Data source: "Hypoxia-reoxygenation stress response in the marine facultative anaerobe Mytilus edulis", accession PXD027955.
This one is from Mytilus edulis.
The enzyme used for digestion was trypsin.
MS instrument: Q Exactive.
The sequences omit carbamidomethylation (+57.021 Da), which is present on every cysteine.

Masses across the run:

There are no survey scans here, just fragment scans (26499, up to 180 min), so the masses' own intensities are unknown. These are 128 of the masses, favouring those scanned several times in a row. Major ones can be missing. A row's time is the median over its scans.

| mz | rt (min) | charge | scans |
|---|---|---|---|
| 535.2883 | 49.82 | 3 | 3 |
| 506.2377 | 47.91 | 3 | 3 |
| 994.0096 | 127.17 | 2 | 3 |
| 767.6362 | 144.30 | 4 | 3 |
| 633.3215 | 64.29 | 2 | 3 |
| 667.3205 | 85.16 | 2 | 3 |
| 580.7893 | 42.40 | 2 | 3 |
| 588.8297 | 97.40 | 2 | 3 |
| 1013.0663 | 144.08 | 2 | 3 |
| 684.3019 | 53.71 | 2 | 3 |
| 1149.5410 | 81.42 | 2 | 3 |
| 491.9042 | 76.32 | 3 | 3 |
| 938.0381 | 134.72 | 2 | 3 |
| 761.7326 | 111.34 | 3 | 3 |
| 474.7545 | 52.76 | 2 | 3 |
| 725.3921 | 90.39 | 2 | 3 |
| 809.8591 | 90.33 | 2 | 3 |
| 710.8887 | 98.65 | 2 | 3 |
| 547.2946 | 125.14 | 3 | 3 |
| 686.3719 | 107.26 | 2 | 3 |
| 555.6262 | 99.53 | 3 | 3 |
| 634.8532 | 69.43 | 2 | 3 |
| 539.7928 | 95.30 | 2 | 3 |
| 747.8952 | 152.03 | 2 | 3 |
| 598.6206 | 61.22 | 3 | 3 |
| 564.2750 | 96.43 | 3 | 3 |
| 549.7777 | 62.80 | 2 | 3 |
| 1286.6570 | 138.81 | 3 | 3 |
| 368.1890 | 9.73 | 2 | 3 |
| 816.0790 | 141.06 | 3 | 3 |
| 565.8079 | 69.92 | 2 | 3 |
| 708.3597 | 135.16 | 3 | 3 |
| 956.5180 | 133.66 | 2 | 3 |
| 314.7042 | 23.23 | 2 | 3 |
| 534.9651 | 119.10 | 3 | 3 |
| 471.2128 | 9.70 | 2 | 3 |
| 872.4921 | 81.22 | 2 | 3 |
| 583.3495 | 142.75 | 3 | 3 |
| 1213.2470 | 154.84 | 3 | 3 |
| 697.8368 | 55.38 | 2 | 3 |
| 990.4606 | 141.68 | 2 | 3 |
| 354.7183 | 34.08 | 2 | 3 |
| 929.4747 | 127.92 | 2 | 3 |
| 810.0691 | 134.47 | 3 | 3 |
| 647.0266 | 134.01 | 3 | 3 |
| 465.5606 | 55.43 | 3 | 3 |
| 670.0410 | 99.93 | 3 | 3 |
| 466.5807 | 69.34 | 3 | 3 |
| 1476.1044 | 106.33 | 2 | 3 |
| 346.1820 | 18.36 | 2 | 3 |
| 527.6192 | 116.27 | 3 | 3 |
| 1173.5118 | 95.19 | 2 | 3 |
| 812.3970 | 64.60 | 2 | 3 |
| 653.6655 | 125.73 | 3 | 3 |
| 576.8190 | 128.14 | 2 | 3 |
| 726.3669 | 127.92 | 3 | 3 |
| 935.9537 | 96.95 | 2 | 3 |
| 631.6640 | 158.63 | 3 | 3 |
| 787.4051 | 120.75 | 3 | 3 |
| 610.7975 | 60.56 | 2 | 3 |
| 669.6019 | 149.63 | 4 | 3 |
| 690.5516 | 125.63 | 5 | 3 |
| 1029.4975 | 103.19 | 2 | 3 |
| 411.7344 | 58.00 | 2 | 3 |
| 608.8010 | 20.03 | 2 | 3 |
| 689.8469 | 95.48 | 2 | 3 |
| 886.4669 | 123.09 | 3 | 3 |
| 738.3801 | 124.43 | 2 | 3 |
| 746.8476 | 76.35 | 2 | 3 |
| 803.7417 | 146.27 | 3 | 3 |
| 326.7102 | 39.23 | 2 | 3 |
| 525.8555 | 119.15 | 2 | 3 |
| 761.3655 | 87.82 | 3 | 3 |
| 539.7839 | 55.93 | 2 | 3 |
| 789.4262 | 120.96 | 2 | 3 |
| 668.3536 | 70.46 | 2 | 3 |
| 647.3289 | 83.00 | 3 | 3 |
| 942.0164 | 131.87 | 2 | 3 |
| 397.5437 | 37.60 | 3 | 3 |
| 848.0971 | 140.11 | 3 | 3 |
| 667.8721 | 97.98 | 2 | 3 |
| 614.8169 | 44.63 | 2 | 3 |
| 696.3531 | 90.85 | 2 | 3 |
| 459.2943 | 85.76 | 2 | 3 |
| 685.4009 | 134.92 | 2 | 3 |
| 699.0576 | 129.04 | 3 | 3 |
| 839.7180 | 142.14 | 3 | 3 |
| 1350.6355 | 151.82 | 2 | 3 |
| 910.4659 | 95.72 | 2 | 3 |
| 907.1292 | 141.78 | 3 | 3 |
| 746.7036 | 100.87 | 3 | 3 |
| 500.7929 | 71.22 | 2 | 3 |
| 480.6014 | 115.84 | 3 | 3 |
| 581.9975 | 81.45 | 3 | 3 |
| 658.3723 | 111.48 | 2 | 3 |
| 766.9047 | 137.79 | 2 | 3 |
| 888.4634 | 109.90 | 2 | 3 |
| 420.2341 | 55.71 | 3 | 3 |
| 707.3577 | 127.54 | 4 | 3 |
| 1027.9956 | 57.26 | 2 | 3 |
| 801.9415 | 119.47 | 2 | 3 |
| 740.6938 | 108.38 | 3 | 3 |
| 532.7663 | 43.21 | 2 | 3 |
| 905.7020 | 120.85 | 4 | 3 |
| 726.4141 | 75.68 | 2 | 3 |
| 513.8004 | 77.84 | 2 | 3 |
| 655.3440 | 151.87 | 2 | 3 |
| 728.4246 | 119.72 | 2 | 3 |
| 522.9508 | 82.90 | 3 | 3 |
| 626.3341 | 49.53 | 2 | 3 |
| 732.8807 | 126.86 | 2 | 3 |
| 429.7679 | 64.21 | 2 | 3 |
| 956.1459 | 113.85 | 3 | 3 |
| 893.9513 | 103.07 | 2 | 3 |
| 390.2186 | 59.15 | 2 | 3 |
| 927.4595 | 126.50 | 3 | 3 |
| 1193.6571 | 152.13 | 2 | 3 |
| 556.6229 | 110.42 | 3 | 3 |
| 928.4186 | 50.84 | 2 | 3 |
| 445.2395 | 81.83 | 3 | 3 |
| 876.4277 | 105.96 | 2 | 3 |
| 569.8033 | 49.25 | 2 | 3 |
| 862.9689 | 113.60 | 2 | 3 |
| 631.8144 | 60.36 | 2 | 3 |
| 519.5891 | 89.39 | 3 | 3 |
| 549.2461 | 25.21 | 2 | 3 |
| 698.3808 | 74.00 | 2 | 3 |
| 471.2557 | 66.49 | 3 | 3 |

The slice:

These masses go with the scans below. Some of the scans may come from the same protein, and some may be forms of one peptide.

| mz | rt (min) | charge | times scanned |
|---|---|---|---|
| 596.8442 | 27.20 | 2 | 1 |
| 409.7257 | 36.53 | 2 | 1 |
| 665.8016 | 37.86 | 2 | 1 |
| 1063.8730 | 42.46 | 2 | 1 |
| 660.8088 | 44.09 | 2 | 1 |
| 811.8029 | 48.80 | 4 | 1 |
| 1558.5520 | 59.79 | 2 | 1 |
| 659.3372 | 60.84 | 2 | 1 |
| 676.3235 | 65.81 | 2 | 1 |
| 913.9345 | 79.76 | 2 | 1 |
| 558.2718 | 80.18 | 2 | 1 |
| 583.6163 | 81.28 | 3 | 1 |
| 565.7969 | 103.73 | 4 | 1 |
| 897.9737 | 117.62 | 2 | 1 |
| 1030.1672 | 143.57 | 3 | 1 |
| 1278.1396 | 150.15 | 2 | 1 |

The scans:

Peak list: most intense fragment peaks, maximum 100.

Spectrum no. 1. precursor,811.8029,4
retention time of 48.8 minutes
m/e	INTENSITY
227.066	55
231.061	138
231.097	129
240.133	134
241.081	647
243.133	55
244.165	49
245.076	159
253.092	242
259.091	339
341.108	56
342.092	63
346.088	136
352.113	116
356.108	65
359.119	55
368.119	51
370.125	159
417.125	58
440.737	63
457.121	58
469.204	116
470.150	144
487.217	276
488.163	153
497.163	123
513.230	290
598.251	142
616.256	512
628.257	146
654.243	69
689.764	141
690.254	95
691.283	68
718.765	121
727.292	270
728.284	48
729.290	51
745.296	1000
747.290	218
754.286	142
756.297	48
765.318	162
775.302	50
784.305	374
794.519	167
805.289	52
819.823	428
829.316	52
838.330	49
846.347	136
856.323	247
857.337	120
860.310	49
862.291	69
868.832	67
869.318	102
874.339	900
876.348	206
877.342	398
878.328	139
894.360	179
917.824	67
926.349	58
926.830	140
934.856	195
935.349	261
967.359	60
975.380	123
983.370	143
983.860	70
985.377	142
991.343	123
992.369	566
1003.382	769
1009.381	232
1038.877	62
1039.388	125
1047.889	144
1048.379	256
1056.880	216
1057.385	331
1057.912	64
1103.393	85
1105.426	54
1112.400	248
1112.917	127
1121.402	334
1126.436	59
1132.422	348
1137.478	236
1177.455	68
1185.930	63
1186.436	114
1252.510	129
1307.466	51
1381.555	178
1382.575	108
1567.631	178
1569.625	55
Potential peptides:
  KEGGDEEEEEEDDDAGEEDKDEHDHDEL (prob. 0.99)
Peak annotations: 227.066 = internal DE-H2O, 231.061 = internal DD, 231.097 = internal EE-CO, 240.133 = b2-H2O, 241.081 = internal EE-H2O, 243.133 = y2-H2O, 245.076 = internal DE, 253.092 = internal HD, 259.091 = internal EE, 346.088 = internal DDD, 359.119 = internal EGGD, 368.119 = internal DHD, 417.125 = internal DDDA, 469.204 = b5-H2O, 487.217 = b5, 497.163 = internal DEHD, 513.230 = y4, 598.251 = b6-H2O, 616.256 = b6, 628.257 = y5, 691.283 = y11^2+, 727.292 = b7-H2O, 728.284 = b7-NH3, 745.296 = b7, 747.290 = y12-NH3^2+, 765.318 = y6, 775.302 = y13-H2O^2+, 784.305 = y13^2+, 819.823 = y14^2+, 846.347 = a8, 856.323 = b8-H2O, 868.832 = y15-NH3^2+, 874.339 = b8, 876.348 = y7-H2O, 877.342 = y15^2+, 894.360 = y7, 926.349 = y16-NH3^2+, 934.856 = y16^2+, 935.349 = y16^2+ isotope, 983.370 = y17-H2O^2+, 983.860 = y17-NH3^2+, 985.377 = b9-H2O, 992.369 = y17^2+, 1003.382 = b9, 1009.381 = y8, 1039.388 = y27^3+, 1047.889 = y18-H2O^2+, 1048.379 = y18-NH3^2+, 1056.880 = y18^2+, 1057.385 = y18^2+ isotope, 1112.400 = y19-H2O^2+, 1112.917 = y19-NH3^2+, 1121.402 = y19^2+, 1132.422 = b10, 1137.478 = y9, 1185.930 = y20^2+, 1186.436 = y20^2+ isotope, 1252.510 = y10, 1381.555 = y11, 1567.631 = y13

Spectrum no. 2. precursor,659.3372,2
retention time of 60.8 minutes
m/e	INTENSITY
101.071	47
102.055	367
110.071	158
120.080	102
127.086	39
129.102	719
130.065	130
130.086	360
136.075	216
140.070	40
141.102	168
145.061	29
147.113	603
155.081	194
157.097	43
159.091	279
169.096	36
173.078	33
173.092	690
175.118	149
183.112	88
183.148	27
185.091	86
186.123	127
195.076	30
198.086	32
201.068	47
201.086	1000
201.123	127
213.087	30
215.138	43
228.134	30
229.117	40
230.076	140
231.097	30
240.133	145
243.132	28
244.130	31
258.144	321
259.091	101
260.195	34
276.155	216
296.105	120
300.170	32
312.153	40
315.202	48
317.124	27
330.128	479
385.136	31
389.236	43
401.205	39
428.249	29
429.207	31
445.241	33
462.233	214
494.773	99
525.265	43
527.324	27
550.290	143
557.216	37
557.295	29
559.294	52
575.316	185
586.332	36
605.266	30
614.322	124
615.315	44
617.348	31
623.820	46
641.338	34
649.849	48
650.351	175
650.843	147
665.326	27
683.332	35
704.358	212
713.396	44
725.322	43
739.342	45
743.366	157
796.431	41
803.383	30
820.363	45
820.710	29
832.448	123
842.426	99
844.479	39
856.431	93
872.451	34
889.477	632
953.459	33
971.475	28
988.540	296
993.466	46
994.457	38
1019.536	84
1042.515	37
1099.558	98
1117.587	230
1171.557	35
Potential peptides:
  AEEVGKELWEK (prob. 0.99)
Peak annotations: 102.055 = immonium E, 129.102 = y1-H2O, 130.086 = y1-NH3, 147.113 = y1, 157.097 = internal VG, 159.091 = immonium W, 173.092 = a2, 186.123 = internal GK, 201.086 = b2, 201.123 = internal EV-CO, 215.138 = internal EL-CO, 229.117 = internal EV, 231.097 = internal EE-CO, 243.132 = internal EL, 258.144 = y2-H2O, 259.091 = internal EE, 276.155 = y2, 300.170 = internal LW, 330.128 = b3, 428.249 = internal GKEL, 445.241 = y7^2+, 462.233 = y3, 494.773 = y8^2+, 550.290 = y9-H2O^2+, 559.294 = y9^2+, 575.316 = y4, 623.820 = y10^2+, 704.358 = y5, 832.448 = y6, 856.431 = b8, 872.451 = y7-NH3, 889.477 = y7, 988.540 = y8, 1042.515 = b9, 1117.587 = y9, 1171.557 = b10

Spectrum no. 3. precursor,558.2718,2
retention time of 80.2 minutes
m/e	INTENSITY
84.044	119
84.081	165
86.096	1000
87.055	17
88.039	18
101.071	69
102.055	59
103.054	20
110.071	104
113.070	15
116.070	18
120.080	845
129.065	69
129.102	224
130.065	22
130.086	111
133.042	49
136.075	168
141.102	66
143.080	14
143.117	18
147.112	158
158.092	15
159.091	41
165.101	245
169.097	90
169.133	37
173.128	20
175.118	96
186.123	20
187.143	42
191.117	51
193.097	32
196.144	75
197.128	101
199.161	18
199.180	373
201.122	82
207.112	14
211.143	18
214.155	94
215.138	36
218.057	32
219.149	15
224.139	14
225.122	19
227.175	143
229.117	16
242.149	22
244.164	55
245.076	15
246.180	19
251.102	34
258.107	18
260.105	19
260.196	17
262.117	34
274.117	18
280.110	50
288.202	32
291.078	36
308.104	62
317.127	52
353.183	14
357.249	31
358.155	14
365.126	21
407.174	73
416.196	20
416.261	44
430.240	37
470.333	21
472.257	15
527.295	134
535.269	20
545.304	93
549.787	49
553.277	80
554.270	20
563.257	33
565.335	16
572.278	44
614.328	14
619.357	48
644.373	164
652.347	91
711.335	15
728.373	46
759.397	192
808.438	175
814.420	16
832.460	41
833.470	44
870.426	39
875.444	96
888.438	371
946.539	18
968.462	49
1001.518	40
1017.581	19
Potential peptides:
  FCGVVCFVK (prob. 0.99)
Peak annotations: 84.081 = immonium K-NH3, 120.080 = immonium F, 129.102 = y1-H2O, 130.086 = y1-NH3, 133.042 = immonium C(cam), 147.112 = y1, 246.180 = y2, 280.110 = a2, 308.104 = b2, 317.127 = internal CGV, 365.126 = b3, 407.174 = internal VCF, 416.196 = internal CGVV, 535.269 = y4-H2O, 553.277 = y4, 563.257 = b5, 652.347 = y5, 808.438 = y7, 968.462 = y8

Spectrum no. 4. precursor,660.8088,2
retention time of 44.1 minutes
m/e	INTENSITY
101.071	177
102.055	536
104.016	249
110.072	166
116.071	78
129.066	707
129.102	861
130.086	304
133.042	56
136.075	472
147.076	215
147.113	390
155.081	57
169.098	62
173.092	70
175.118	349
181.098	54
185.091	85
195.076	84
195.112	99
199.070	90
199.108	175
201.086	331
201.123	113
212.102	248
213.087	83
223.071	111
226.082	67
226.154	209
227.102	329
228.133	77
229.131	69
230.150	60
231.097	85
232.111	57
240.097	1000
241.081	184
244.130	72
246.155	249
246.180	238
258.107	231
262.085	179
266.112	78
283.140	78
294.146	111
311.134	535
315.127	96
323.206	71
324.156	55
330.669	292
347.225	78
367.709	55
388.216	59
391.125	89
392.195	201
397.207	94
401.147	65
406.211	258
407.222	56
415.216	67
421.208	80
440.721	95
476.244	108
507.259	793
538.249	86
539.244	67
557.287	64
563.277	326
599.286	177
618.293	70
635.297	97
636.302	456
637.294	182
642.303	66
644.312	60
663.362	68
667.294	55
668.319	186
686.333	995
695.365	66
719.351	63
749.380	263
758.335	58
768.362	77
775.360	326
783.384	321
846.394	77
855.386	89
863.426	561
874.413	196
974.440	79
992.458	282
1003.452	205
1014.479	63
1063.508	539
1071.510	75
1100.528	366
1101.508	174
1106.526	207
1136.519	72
Potential peptides:
  EQAENLETCVK (prob. 0.99)
Peak annotations: 101.071 = immonium Q, 102.055 = a1, 129.102 = y1-H2O, 130.086 = y1-NH3, 133.042 = immonium C(cam), 147.113 = y1, 240.097 = b2-H2O, 241.081 = b2-NH3, 246.180 = y2, 258.107 = b2, 311.134 = b3-H2O, 315.127 = internal AEN, 391.125 = internal ETC, 406.211 = y3, 507.259 = y4, 618.293 = y5-H2O, 636.302 = y5, 667.294 = b6-H2O, 749.380 = y6, 846.394 = y7-NH3, 863.426 = y7, 992.458 = y8, 1063.508 = y9

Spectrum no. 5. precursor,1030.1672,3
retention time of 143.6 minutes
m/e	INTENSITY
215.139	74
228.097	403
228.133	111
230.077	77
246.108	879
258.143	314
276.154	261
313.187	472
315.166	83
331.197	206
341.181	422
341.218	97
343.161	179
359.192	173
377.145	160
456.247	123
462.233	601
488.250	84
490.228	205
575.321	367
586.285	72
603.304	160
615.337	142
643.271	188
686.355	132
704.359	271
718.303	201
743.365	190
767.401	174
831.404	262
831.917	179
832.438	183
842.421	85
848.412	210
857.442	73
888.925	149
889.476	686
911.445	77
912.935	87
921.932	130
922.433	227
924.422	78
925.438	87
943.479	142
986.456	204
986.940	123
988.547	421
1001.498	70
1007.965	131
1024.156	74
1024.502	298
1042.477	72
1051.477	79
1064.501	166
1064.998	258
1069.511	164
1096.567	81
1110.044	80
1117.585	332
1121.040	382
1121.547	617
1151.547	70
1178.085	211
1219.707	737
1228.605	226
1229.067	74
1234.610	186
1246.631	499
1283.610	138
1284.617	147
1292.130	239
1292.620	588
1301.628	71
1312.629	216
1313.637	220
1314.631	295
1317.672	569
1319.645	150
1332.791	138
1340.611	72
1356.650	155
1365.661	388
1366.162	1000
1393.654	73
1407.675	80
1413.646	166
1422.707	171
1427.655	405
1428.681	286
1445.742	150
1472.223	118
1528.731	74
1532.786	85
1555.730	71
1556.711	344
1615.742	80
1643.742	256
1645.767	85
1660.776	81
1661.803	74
Relative to scan 2, the neutral mass is about 1770.82 Da heavier. Shared peaks include that scan's y2, y3, y4, y5, y7, y8 and y9.
Potential peptides:
  SGTIFDNILITDDESKAEEVGKELWEK plus a sodium ion in place of a proton (+21.982 Da), site not determined (prob. 0.90)
Peak annotations: 215.139 = internal TI, 228.097 = b3-H2O, 228.133 = internal NI, 230.077 = internal DN, 246.108 = b3, 258.143 = y2-H2O, 276.154 = y2, 315.166 = internal GKE, 331.197 = a4, 341.181 = b4-H2O, 341.218 = internal NIL, 343.161 = internal DNI, 359.192 = b4, 377.145 = internal FDN, 456.247 = internal DNIL, 462.233 = y3, 488.250 = b5-H2O, 490.228 = internal IFDN, 575.321 = y4, 686.355 = y5-H2O, 704.359 = y5, 718.303 = b7-NH3, 831.404 = b8-NH3, 848.412 = b8, 888.925 = y15^2+, 889.476 = y7, 912.935 = b17-H2O^2+, 921.932 = b17^2+, 922.433 = b17^2+ isotope, 943.479 = b9-H2O, 986.456 = b18^2+, 988.547 = y8, 1007.965 = y17^2+, 1024.156 = precursor-H2O^3+, 1024.502 = precursor-NH3^3+, 1042.477 = b19-NH3^2+, 1064.501 = y18^2+, 1064.998 = y18^2+ isotope, 1117.585 = y9, 1121.040 = y19^2+, 1121.547 = y19^2+ isotope, 1228.605 = y10-H2O, 1234.610 = y21^2+, 1246.631 = y10, 1283.610 = y22-NH3^2+, 1292.130 = y22^2+, 1292.620 = y22^2+ isotope, 1312.629 = b12, 1313.637 = b12 isotope, 1314.631 = b12 2nd isotope, 1317.672 = y11, 1356.650 = y23-H2O^2+, 1365.661 = y23^2+, 1366.162 = y23^2+ isotope, 1427.655 = b13, 1445.742 = y12, 1532.786 = y13, 1556.711 = b14, 1615.742 = a15, 1643.742 = b15

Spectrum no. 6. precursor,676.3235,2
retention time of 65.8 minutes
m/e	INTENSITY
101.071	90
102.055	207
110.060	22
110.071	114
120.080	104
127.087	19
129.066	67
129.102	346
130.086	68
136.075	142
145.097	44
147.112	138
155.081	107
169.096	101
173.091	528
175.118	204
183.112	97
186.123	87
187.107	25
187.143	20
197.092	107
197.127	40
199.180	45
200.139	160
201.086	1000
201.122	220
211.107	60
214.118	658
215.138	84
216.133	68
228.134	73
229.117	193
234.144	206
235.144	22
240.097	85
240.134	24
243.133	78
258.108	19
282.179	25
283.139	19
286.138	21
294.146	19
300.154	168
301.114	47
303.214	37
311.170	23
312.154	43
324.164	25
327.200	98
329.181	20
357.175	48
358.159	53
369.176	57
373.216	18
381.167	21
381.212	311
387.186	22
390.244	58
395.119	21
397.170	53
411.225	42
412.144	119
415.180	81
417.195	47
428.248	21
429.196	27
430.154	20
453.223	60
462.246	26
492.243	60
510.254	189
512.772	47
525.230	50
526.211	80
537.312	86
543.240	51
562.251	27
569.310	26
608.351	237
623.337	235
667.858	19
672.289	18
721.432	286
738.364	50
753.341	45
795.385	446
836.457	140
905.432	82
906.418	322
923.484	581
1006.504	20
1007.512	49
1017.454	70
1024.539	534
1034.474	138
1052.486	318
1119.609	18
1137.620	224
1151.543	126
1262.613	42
Potential peptides:
  AEVEQGDLEFSK (prob. 0.99)
Peak annotations: 101.071 = immonium Q, 102.055 = immonium E, 120.080 = immonium F, 129.102 = y1-H2O, 130.086 = y1-NH3, 147.112 = y1, 173.091 = a2, 201.086 = b2, 216.133 = y2-H2O, 234.144 = y2, 286.138 = internal GDL, 300.154 = b3, 301.114 = internal QGD, 357.175 = internal VEQ, 358.159 = internal EVE, 381.212 = y3, 415.180 = internal GDLE, 429.196 = b4, 430.154 = internal EQGD, 453.223 = y8-H2O^2+, 492.243 = y4-H2O, 510.254 = y4, 623.337 = y5, 738.364 = y6, 795.385 = y7, 905.432 = y8-H2O, 906.418 = y8-NH3, 1034.474 = y9-H2O, 1052.486 = y9, 1151.543 = y10

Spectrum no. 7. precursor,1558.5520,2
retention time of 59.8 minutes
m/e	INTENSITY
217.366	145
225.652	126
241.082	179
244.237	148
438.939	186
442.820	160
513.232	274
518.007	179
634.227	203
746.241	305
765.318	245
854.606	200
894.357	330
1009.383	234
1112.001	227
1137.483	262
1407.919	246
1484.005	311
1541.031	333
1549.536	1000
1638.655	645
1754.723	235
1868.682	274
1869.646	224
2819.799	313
Against scan 1, the neutral mass is about 128.09 Da lighter. Recurring here: scan 1's y4, y6, y7, y8 and y9. Moved by the same mass: scan 1's b8 to 746.241 (b7 here).
Potential peptides:
  EGGDEEEEEEDDDAGEEDKDEHDHDEL (prob. 0.90)
Peak annotations: 513.232 = y4, 746.241 = b7, 765.318 = y6, 894.357 = y7, 1009.383 = y8, 1137.483 = y9, 1484.005 = b26-H2O^2+, 1549.536 = precursor-H2O^2+, 1638.655 = y14, 1868.682 = y16

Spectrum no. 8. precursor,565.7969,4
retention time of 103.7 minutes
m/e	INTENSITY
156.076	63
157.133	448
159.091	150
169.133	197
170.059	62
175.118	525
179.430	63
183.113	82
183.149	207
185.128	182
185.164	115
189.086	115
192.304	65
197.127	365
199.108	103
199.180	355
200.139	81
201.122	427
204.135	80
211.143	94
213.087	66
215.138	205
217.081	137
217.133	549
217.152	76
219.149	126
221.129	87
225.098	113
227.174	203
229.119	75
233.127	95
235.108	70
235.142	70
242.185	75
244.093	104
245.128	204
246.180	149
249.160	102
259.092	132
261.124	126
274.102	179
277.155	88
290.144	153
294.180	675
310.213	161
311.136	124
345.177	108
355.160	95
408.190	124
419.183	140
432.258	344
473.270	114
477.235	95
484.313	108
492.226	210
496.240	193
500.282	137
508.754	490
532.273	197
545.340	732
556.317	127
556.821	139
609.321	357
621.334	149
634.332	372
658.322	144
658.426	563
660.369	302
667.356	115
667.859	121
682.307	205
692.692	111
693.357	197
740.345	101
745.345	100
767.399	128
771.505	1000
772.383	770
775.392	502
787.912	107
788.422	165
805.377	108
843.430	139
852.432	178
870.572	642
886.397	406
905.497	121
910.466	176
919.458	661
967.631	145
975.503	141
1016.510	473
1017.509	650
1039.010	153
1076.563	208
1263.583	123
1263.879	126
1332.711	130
Potential peptides:
  ALTDGVEELKQTSIDKLEDR (prob. 0.99)
Peak annotations: 157.133 = a2, 175.118 = y1, 185.128 = b2, 290.144 = y2, 419.183 = y3, 532.273 = y4, 634.332 = b12-H2O^2+, 660.369 = y5, 692.692 = y18^3+, 775.392 = y6, 787.912 = y13^2+, 843.430 = y14-H2O^2+, 852.432 = y14^2+, 910.466 = b9-H2O, 975.503 = y8, 1076.563 = y9, 1332.711 = y11

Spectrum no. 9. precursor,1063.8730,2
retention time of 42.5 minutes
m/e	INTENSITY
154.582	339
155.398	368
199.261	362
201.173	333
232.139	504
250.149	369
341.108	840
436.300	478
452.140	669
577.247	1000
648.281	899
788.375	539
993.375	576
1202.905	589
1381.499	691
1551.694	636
Potential peptides:
  EGGDEEEEEEDDDAGEEDK at M+1 (prob. 0.60)
  something unlisted (prob. 0.40)
Peak annotations: 341.108 = b4-H2O, 577.247 = y5, 648.281 = y6, 993.375 = y9

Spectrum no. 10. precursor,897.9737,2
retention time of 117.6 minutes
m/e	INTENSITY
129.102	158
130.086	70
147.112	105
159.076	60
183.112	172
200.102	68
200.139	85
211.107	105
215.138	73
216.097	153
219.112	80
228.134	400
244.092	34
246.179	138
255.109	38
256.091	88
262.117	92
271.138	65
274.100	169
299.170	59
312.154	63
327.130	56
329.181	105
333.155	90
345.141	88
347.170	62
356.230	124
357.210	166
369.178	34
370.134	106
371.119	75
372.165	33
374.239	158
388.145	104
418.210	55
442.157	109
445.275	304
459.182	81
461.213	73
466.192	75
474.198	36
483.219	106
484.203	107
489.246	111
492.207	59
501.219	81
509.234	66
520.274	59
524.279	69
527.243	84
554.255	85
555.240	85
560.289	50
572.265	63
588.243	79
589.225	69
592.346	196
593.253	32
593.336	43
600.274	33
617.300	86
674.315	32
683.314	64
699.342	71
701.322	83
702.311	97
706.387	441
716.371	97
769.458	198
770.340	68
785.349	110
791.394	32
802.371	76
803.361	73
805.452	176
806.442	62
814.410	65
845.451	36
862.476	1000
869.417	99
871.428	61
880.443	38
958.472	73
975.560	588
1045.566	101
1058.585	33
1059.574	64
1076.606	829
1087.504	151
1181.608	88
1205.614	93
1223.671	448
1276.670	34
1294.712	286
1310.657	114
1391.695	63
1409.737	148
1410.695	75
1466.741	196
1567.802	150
Potential peptides:
  LNTGDAFTLGVNFAQVK (prob. 0.99)
Peak annotations: 129.102 = y1-H2O, 130.086 = y1-NH3, 147.112 = y1, 159.076 = internal TG, 200.102 = internal AQ, 200.139 = a2, 211.107 = b2-NH3, 215.138 = internal TL, 216.097 = internal NT, 219.112 = internal AF, 228.134 = b2, 244.092 = internal GDA, 246.179 = y2, 256.091 = internal TGD-H2O, 262.117 = internal NF, 271.138 = internal GVN, 274.100 = internal TGD, 299.170 = internal AQV, 312.154 = b3-NH3, 329.181 = b3, 333.155 = internal NFA, 345.141 = internal TGDA, 347.170 = internal FAQ, 356.230 = y3-H2O, 357.210 = y3-NH3, 369.178 = b4-NH3, 374.239 = y3, 388.145 = internal NTGD, 418.210 = internal GVNF, 445.275 = y4, 461.213 = internal NFAQ, 483.219 = b5-H2O, 484.203 = b5-NH3, 554.255 = b6-H2O, 555.240 = b6-NH3, 572.265 = b6, 592.346 = y5, 701.322 = b7-H2O, 702.311 = b7-NH3, 706.387 = y6, 802.371 = b8-H2O, 803.361 = b8-NH3, 805.452 = y7, 845.451 = y8-NH3, 862.476 = y8, 975.560 = y9, 1059.574 = y10-NH3, 1076.606 = y10, 1223.671 = y11, 1294.712 = y12, 1409.737 = y13, 1567.802 = y15

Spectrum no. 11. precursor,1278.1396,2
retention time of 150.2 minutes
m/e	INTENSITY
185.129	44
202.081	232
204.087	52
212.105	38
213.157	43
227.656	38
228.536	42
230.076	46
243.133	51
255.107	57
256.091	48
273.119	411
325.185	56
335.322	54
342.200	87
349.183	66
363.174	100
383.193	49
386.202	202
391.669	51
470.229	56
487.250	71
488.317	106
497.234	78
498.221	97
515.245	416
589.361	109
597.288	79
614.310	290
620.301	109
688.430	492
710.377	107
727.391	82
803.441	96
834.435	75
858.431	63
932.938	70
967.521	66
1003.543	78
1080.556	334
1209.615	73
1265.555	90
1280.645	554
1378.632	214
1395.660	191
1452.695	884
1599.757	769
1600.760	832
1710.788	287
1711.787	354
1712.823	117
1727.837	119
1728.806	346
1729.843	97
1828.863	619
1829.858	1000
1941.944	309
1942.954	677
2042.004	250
Potential peptides:
  NSALEVLTQFGDAENYDVTSLLR (prob. 0.99)
Peak annotations: 185.129 = internal AL, 202.081 = b2, 213.157 = internal VL, 243.133 = internal LE, 255.107 = b3-H2O, 256.091 = b3-NH3, 273.119 = b3, 342.200 = internal LEV, 386.202 = b4, 487.250 = a5, 488.317 = y4, 497.234 = b5-H2O, 498.221 = b5-NH3, 515.245 = b5, 589.361 = y5, 597.288 = b6-NH3, 614.310 = b6, 688.430 = y6, 710.377 = b7-NH3, 727.391 = b7, 1080.556 = y9, 1209.615 = y10, 1280.645 = y11, 1378.632 = y12-NH3, 1395.660 = y12, 1452.695 = y13, 1599.757 = y14, 1600.760 = y14 isotope, 1710.788 = y15-NH3, 1711.787 = y15-NH3 isotope, 1727.837 = y15, 1828.863 = y16, 1829.858 = y16 isotope, 1941.944 = y17, 1942.954 = y17 isotope

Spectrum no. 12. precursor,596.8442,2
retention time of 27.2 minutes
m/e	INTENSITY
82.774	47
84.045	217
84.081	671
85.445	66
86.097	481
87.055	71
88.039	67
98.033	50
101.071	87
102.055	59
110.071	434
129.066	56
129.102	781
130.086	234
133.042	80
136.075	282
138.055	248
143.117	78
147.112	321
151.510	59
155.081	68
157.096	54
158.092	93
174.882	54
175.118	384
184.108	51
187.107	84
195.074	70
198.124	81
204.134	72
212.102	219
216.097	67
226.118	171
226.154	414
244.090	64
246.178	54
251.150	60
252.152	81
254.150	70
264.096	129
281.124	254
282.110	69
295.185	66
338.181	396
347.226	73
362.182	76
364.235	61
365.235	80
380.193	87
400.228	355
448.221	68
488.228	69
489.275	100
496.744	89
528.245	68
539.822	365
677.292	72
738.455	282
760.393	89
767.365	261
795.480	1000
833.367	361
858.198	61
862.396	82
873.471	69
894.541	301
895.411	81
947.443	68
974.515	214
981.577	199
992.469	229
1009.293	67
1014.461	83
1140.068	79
Potential peptides:
  NPSVGPLKPQR (prob. 0.99)
Peak annotations: 84.045 = immonium Q-NH3, 84.081 = immonium K-NH3, 86.097 = immonium L/I, 87.055 = a1, 101.071 = immonium Q, 158.092 = y1-NH3, 175.118 = y1, 184.108 = a2, 195.074 = b2-NH3, 212.102 = b2, 254.150 = internal VGP, 281.124 = b3-H2O, 282.110 = b3-NH3, 380.193 = b4-H2O, 400.228 = y3, 539.822 = y10^2+, 738.455 = y6, 795.480 = y7, 873.471 = b9-NH3, 894.541 = y8, 981.577 = y9

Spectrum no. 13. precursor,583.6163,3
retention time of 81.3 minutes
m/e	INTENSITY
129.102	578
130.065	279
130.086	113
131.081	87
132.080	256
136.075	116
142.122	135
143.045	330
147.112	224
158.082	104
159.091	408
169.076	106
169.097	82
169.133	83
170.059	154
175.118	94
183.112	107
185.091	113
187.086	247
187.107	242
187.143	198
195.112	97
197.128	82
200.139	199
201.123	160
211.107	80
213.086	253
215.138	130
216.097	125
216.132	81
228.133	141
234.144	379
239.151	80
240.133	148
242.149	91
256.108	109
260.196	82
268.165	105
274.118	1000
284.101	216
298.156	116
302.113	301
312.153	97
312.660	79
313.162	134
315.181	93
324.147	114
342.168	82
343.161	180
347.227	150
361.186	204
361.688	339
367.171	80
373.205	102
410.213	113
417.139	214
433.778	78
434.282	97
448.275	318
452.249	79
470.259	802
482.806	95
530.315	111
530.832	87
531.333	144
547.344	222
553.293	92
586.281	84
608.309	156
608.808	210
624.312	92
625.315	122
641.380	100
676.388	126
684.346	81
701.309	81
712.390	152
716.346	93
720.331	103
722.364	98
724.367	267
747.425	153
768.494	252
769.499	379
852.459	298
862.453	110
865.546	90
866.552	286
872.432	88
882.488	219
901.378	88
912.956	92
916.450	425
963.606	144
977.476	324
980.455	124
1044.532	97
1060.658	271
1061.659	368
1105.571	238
Potential peptides:
  DWDVQKDDAEVTLSK (prob. 0.99)
Peak annotations: 129.102 = y1-H2O, 130.086 = y1-NH3, 147.112 = y1, 159.091 = immonium W, 216.132 = y2-H2O, 234.144 = y2, 274.118 = a2, 284.101 = b2-H2O, 302.113 = b2, 343.161 = internal DVQ, 347.227 = y3, 417.139 = b3, 448.275 = y4, 530.315 = y5-NH3, 547.344 = y5, 553.293 = y10^2+, 608.309 = y11-H2O^2+, 608.808 = y11-NH3^2+, 676.388 = y6, 724.367 = y13^2+, 747.425 = y7, 862.453 = y8, 977.476 = y9, 1105.571 = y10

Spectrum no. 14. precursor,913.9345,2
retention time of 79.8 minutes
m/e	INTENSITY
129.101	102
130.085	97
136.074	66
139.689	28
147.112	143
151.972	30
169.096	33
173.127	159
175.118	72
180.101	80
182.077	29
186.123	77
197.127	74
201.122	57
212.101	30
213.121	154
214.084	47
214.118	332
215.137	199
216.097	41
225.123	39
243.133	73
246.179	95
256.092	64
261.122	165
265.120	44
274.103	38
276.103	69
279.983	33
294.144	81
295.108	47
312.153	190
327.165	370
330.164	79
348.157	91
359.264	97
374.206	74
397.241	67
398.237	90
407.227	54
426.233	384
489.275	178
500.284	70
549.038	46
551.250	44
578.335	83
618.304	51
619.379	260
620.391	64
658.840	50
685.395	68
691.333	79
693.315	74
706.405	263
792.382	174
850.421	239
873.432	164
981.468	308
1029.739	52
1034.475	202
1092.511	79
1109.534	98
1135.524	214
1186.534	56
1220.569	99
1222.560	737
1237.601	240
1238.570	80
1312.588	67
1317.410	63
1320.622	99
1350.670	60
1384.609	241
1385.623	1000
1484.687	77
Potential peptides:
  EISIM[Oxidation]QQCDSPYIVK (prob. 0.99)
Peak annotations: 129.101 = y1-H2O, 130.085 = y1-NH3, 136.074 = immonium Y, 147.112 = y1, 215.137 = a2, 225.123 = b2-H2O, 243.133 = b2, 246.179 = y2, 312.153 = b3-H2O, 330.164 = b3, 348.157 = internal SIM[Oxidation], 359.264 = y3, 374.206 = internal PYI, 619.379 = y5, 706.405 = y6, 981.468 = y8, 1092.511 = y9-NH3, 1109.534 = y9, 1220.569 = y10-NH3, 1237.601 = y10, 1320.622 = y11-CH4SO, 1384.609 = y11

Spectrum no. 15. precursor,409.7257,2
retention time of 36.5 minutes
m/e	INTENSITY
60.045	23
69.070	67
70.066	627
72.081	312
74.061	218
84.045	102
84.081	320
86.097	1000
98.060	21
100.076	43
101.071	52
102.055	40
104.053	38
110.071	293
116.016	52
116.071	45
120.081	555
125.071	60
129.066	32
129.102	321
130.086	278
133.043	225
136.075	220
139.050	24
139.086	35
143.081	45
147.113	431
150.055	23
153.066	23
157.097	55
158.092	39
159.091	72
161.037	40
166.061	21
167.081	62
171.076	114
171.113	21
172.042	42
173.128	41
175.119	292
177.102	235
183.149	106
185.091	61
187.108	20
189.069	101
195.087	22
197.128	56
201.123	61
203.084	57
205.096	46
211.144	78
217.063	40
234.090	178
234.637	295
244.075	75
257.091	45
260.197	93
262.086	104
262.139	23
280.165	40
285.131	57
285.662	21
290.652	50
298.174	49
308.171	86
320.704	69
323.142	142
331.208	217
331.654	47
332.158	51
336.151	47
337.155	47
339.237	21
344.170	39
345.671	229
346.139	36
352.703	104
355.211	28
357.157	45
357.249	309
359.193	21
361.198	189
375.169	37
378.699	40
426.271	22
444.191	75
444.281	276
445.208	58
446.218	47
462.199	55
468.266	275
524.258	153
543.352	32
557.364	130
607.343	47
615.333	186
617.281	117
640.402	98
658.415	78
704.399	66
Potential peptides:
  CTISPLK (prob. 0.99)
Peak annotations: 60.045 = immonium S, 70.066 = immonium P, 74.061 = immonium T, 84.081 = immonium K-NH3, 86.097 = immonium L/I, 129.102 = y1-H2O, 130.086 = y1-NH3, 133.043 = a1, 147.113 = y1, 234.090 = a2, 244.075 = b2-H2O, 260.197 = y2, 262.086 = b2, 280.165 = internal ISP-H2O, 298.174 = internal ISP, 320.704 = y6-H2O^2+, 339.237 = y3-H2O, 357.157 = b3-H2O, 357.249 = y3, 375.169 = b3, 426.271 = y4-H2O, 444.191 = b4-H2O, 444.281 = y4, 462.199 = b4, 557.364 = y5, 640.402 = y6-H2O, 658.415 = y6

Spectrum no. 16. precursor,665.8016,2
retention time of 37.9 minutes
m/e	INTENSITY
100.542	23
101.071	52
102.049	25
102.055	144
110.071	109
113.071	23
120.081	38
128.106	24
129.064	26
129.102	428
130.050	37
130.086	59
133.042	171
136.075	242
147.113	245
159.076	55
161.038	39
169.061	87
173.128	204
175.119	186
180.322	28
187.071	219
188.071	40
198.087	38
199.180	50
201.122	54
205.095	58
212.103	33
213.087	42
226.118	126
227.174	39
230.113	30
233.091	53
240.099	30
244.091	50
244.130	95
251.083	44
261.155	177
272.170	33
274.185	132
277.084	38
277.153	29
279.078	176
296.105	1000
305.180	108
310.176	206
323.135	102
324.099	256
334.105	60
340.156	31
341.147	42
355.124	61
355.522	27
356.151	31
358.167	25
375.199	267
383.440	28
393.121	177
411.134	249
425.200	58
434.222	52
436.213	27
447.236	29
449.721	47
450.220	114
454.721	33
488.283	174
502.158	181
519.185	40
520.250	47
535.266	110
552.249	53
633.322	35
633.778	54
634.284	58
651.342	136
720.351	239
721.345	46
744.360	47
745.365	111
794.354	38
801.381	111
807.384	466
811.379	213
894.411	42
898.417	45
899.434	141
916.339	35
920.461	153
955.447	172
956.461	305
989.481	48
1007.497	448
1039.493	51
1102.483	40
Potential peptides:
  CYSLSGQTESAK (prob. 0.99)
Peak annotations: 101.071 = immonium Q, 102.055 = immonium E, 129.102 = y1-H2O, 130.086 = y1-NH3, 133.042 = a1, 136.075 = immonium Y, 147.113 = y1, 201.122 = y2-NH3, 296.105 = a2, 305.180 = y3, 324.099 = b2, 393.121 = b3-H2O, 411.134 = b3, 434.222 = y4, 535.266 = y5, 720.351 = y7, 807.384 = y8, 920.461 = y9, 989.481 = y10-H2O, 1007.497 = y10
Another precursor seems to contribute: EGGEM[Oxidation]CYLNNK, 2+, precursor 665.77. Ions: 187.071 = b2, 244.091 = b3, 261.155 = y2, 375.199 = y3, 488.283 = y4, 651.342 = y5, 811.379 = y6

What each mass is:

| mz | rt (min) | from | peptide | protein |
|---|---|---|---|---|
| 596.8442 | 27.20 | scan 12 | NPSVGPLKPQR | PACSIN (A0A8S3SMM5) |
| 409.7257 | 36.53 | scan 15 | CTISPLK | Uncharacterized protein (A0A8S3SFH6) |
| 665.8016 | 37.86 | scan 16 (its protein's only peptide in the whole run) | CYSLSGQTESAK | DED domain-containing protein (A0A8S3TK12) (rests on one peptide) |
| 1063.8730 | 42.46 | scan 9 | EGGDEEEEEEDDDAGEEDK at M+1 (uncertain) | Calreticulin (A0A8S3R7D4), if the peptide is right |
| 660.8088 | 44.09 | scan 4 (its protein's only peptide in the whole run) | EQAENLETCVK | FAD-dependent oxidoreductase domain-containing protein 1 (A0A8S3V7X6) (rests on one peptide) |
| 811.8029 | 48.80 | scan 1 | KEGGDEEEEEEDDDAGEEDKDEHDHDEL | Calreticulin (A0A8S3R7D4) |
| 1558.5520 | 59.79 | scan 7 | EGGDEEEEEEDDDAGEEDKDEHDHDEL | Calreticulin (A0A8S3R7D4) |
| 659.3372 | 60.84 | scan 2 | AEEVGKELWEK | Calreticulin (A0A8S3R7D4) |
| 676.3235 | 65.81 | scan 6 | AEVEQGDLEFSK | Uncharacterized protein (A0A8S3QWV2) |
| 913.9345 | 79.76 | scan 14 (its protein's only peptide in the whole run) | EISIM[Oxidation]QQCDSPYIVK | STK3 (A0A8S3UD86) (rests on one peptide) |
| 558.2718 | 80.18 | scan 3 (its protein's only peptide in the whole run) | FCGVVCFVK | WASL (A0A8S3PQY8) (rests on one peptide) |
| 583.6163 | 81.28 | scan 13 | DWDVQKDDAEVTLSK | Uncharacterized protein (A0A8S3QWV2) |
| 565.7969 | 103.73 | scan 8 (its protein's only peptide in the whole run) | ALTDGVEELKQTSIDKLEDR | RAPGEF1 (A0A8S3U4K7) (rests on one peptide) |
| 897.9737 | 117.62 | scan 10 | LNTGDAFTLGVNFAQVK | Tetraspanin (A0A8S3SXV7) |
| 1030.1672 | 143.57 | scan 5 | SGTIFDNILITDDESKAEEVGKELWEK + a sodium ion in place of a proton (+21.982 Da) (site open) | Calreticulin (A0A8S3R7D4) |
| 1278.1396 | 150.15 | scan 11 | NSALEVLTQFGDAENYDVTSLLR | Tetraspanin (A0A8S3SXV7) |

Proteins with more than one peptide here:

- Scans 1, 2, 5 and 7: 4 peptides of Calreticulin (MEDL_18512, A0A8S3R7D4). These scans cover residues 323-349 and 385-412 of its 412 residues. Scan 9 may belong here too.
- Scans 6 and 13: 2 peptides of Uncharacterized protein (MEDL_16221, A0A8S3QWV2). These scans cover residues 81-92 and 114-128 of its 182 residues.
- Scans 10 and 11: 2 peptides of Tetraspanin (MEDL_37698, A0A8S3SXV7). These scans cover residues 39-61 and 141-157 of its 273 residues.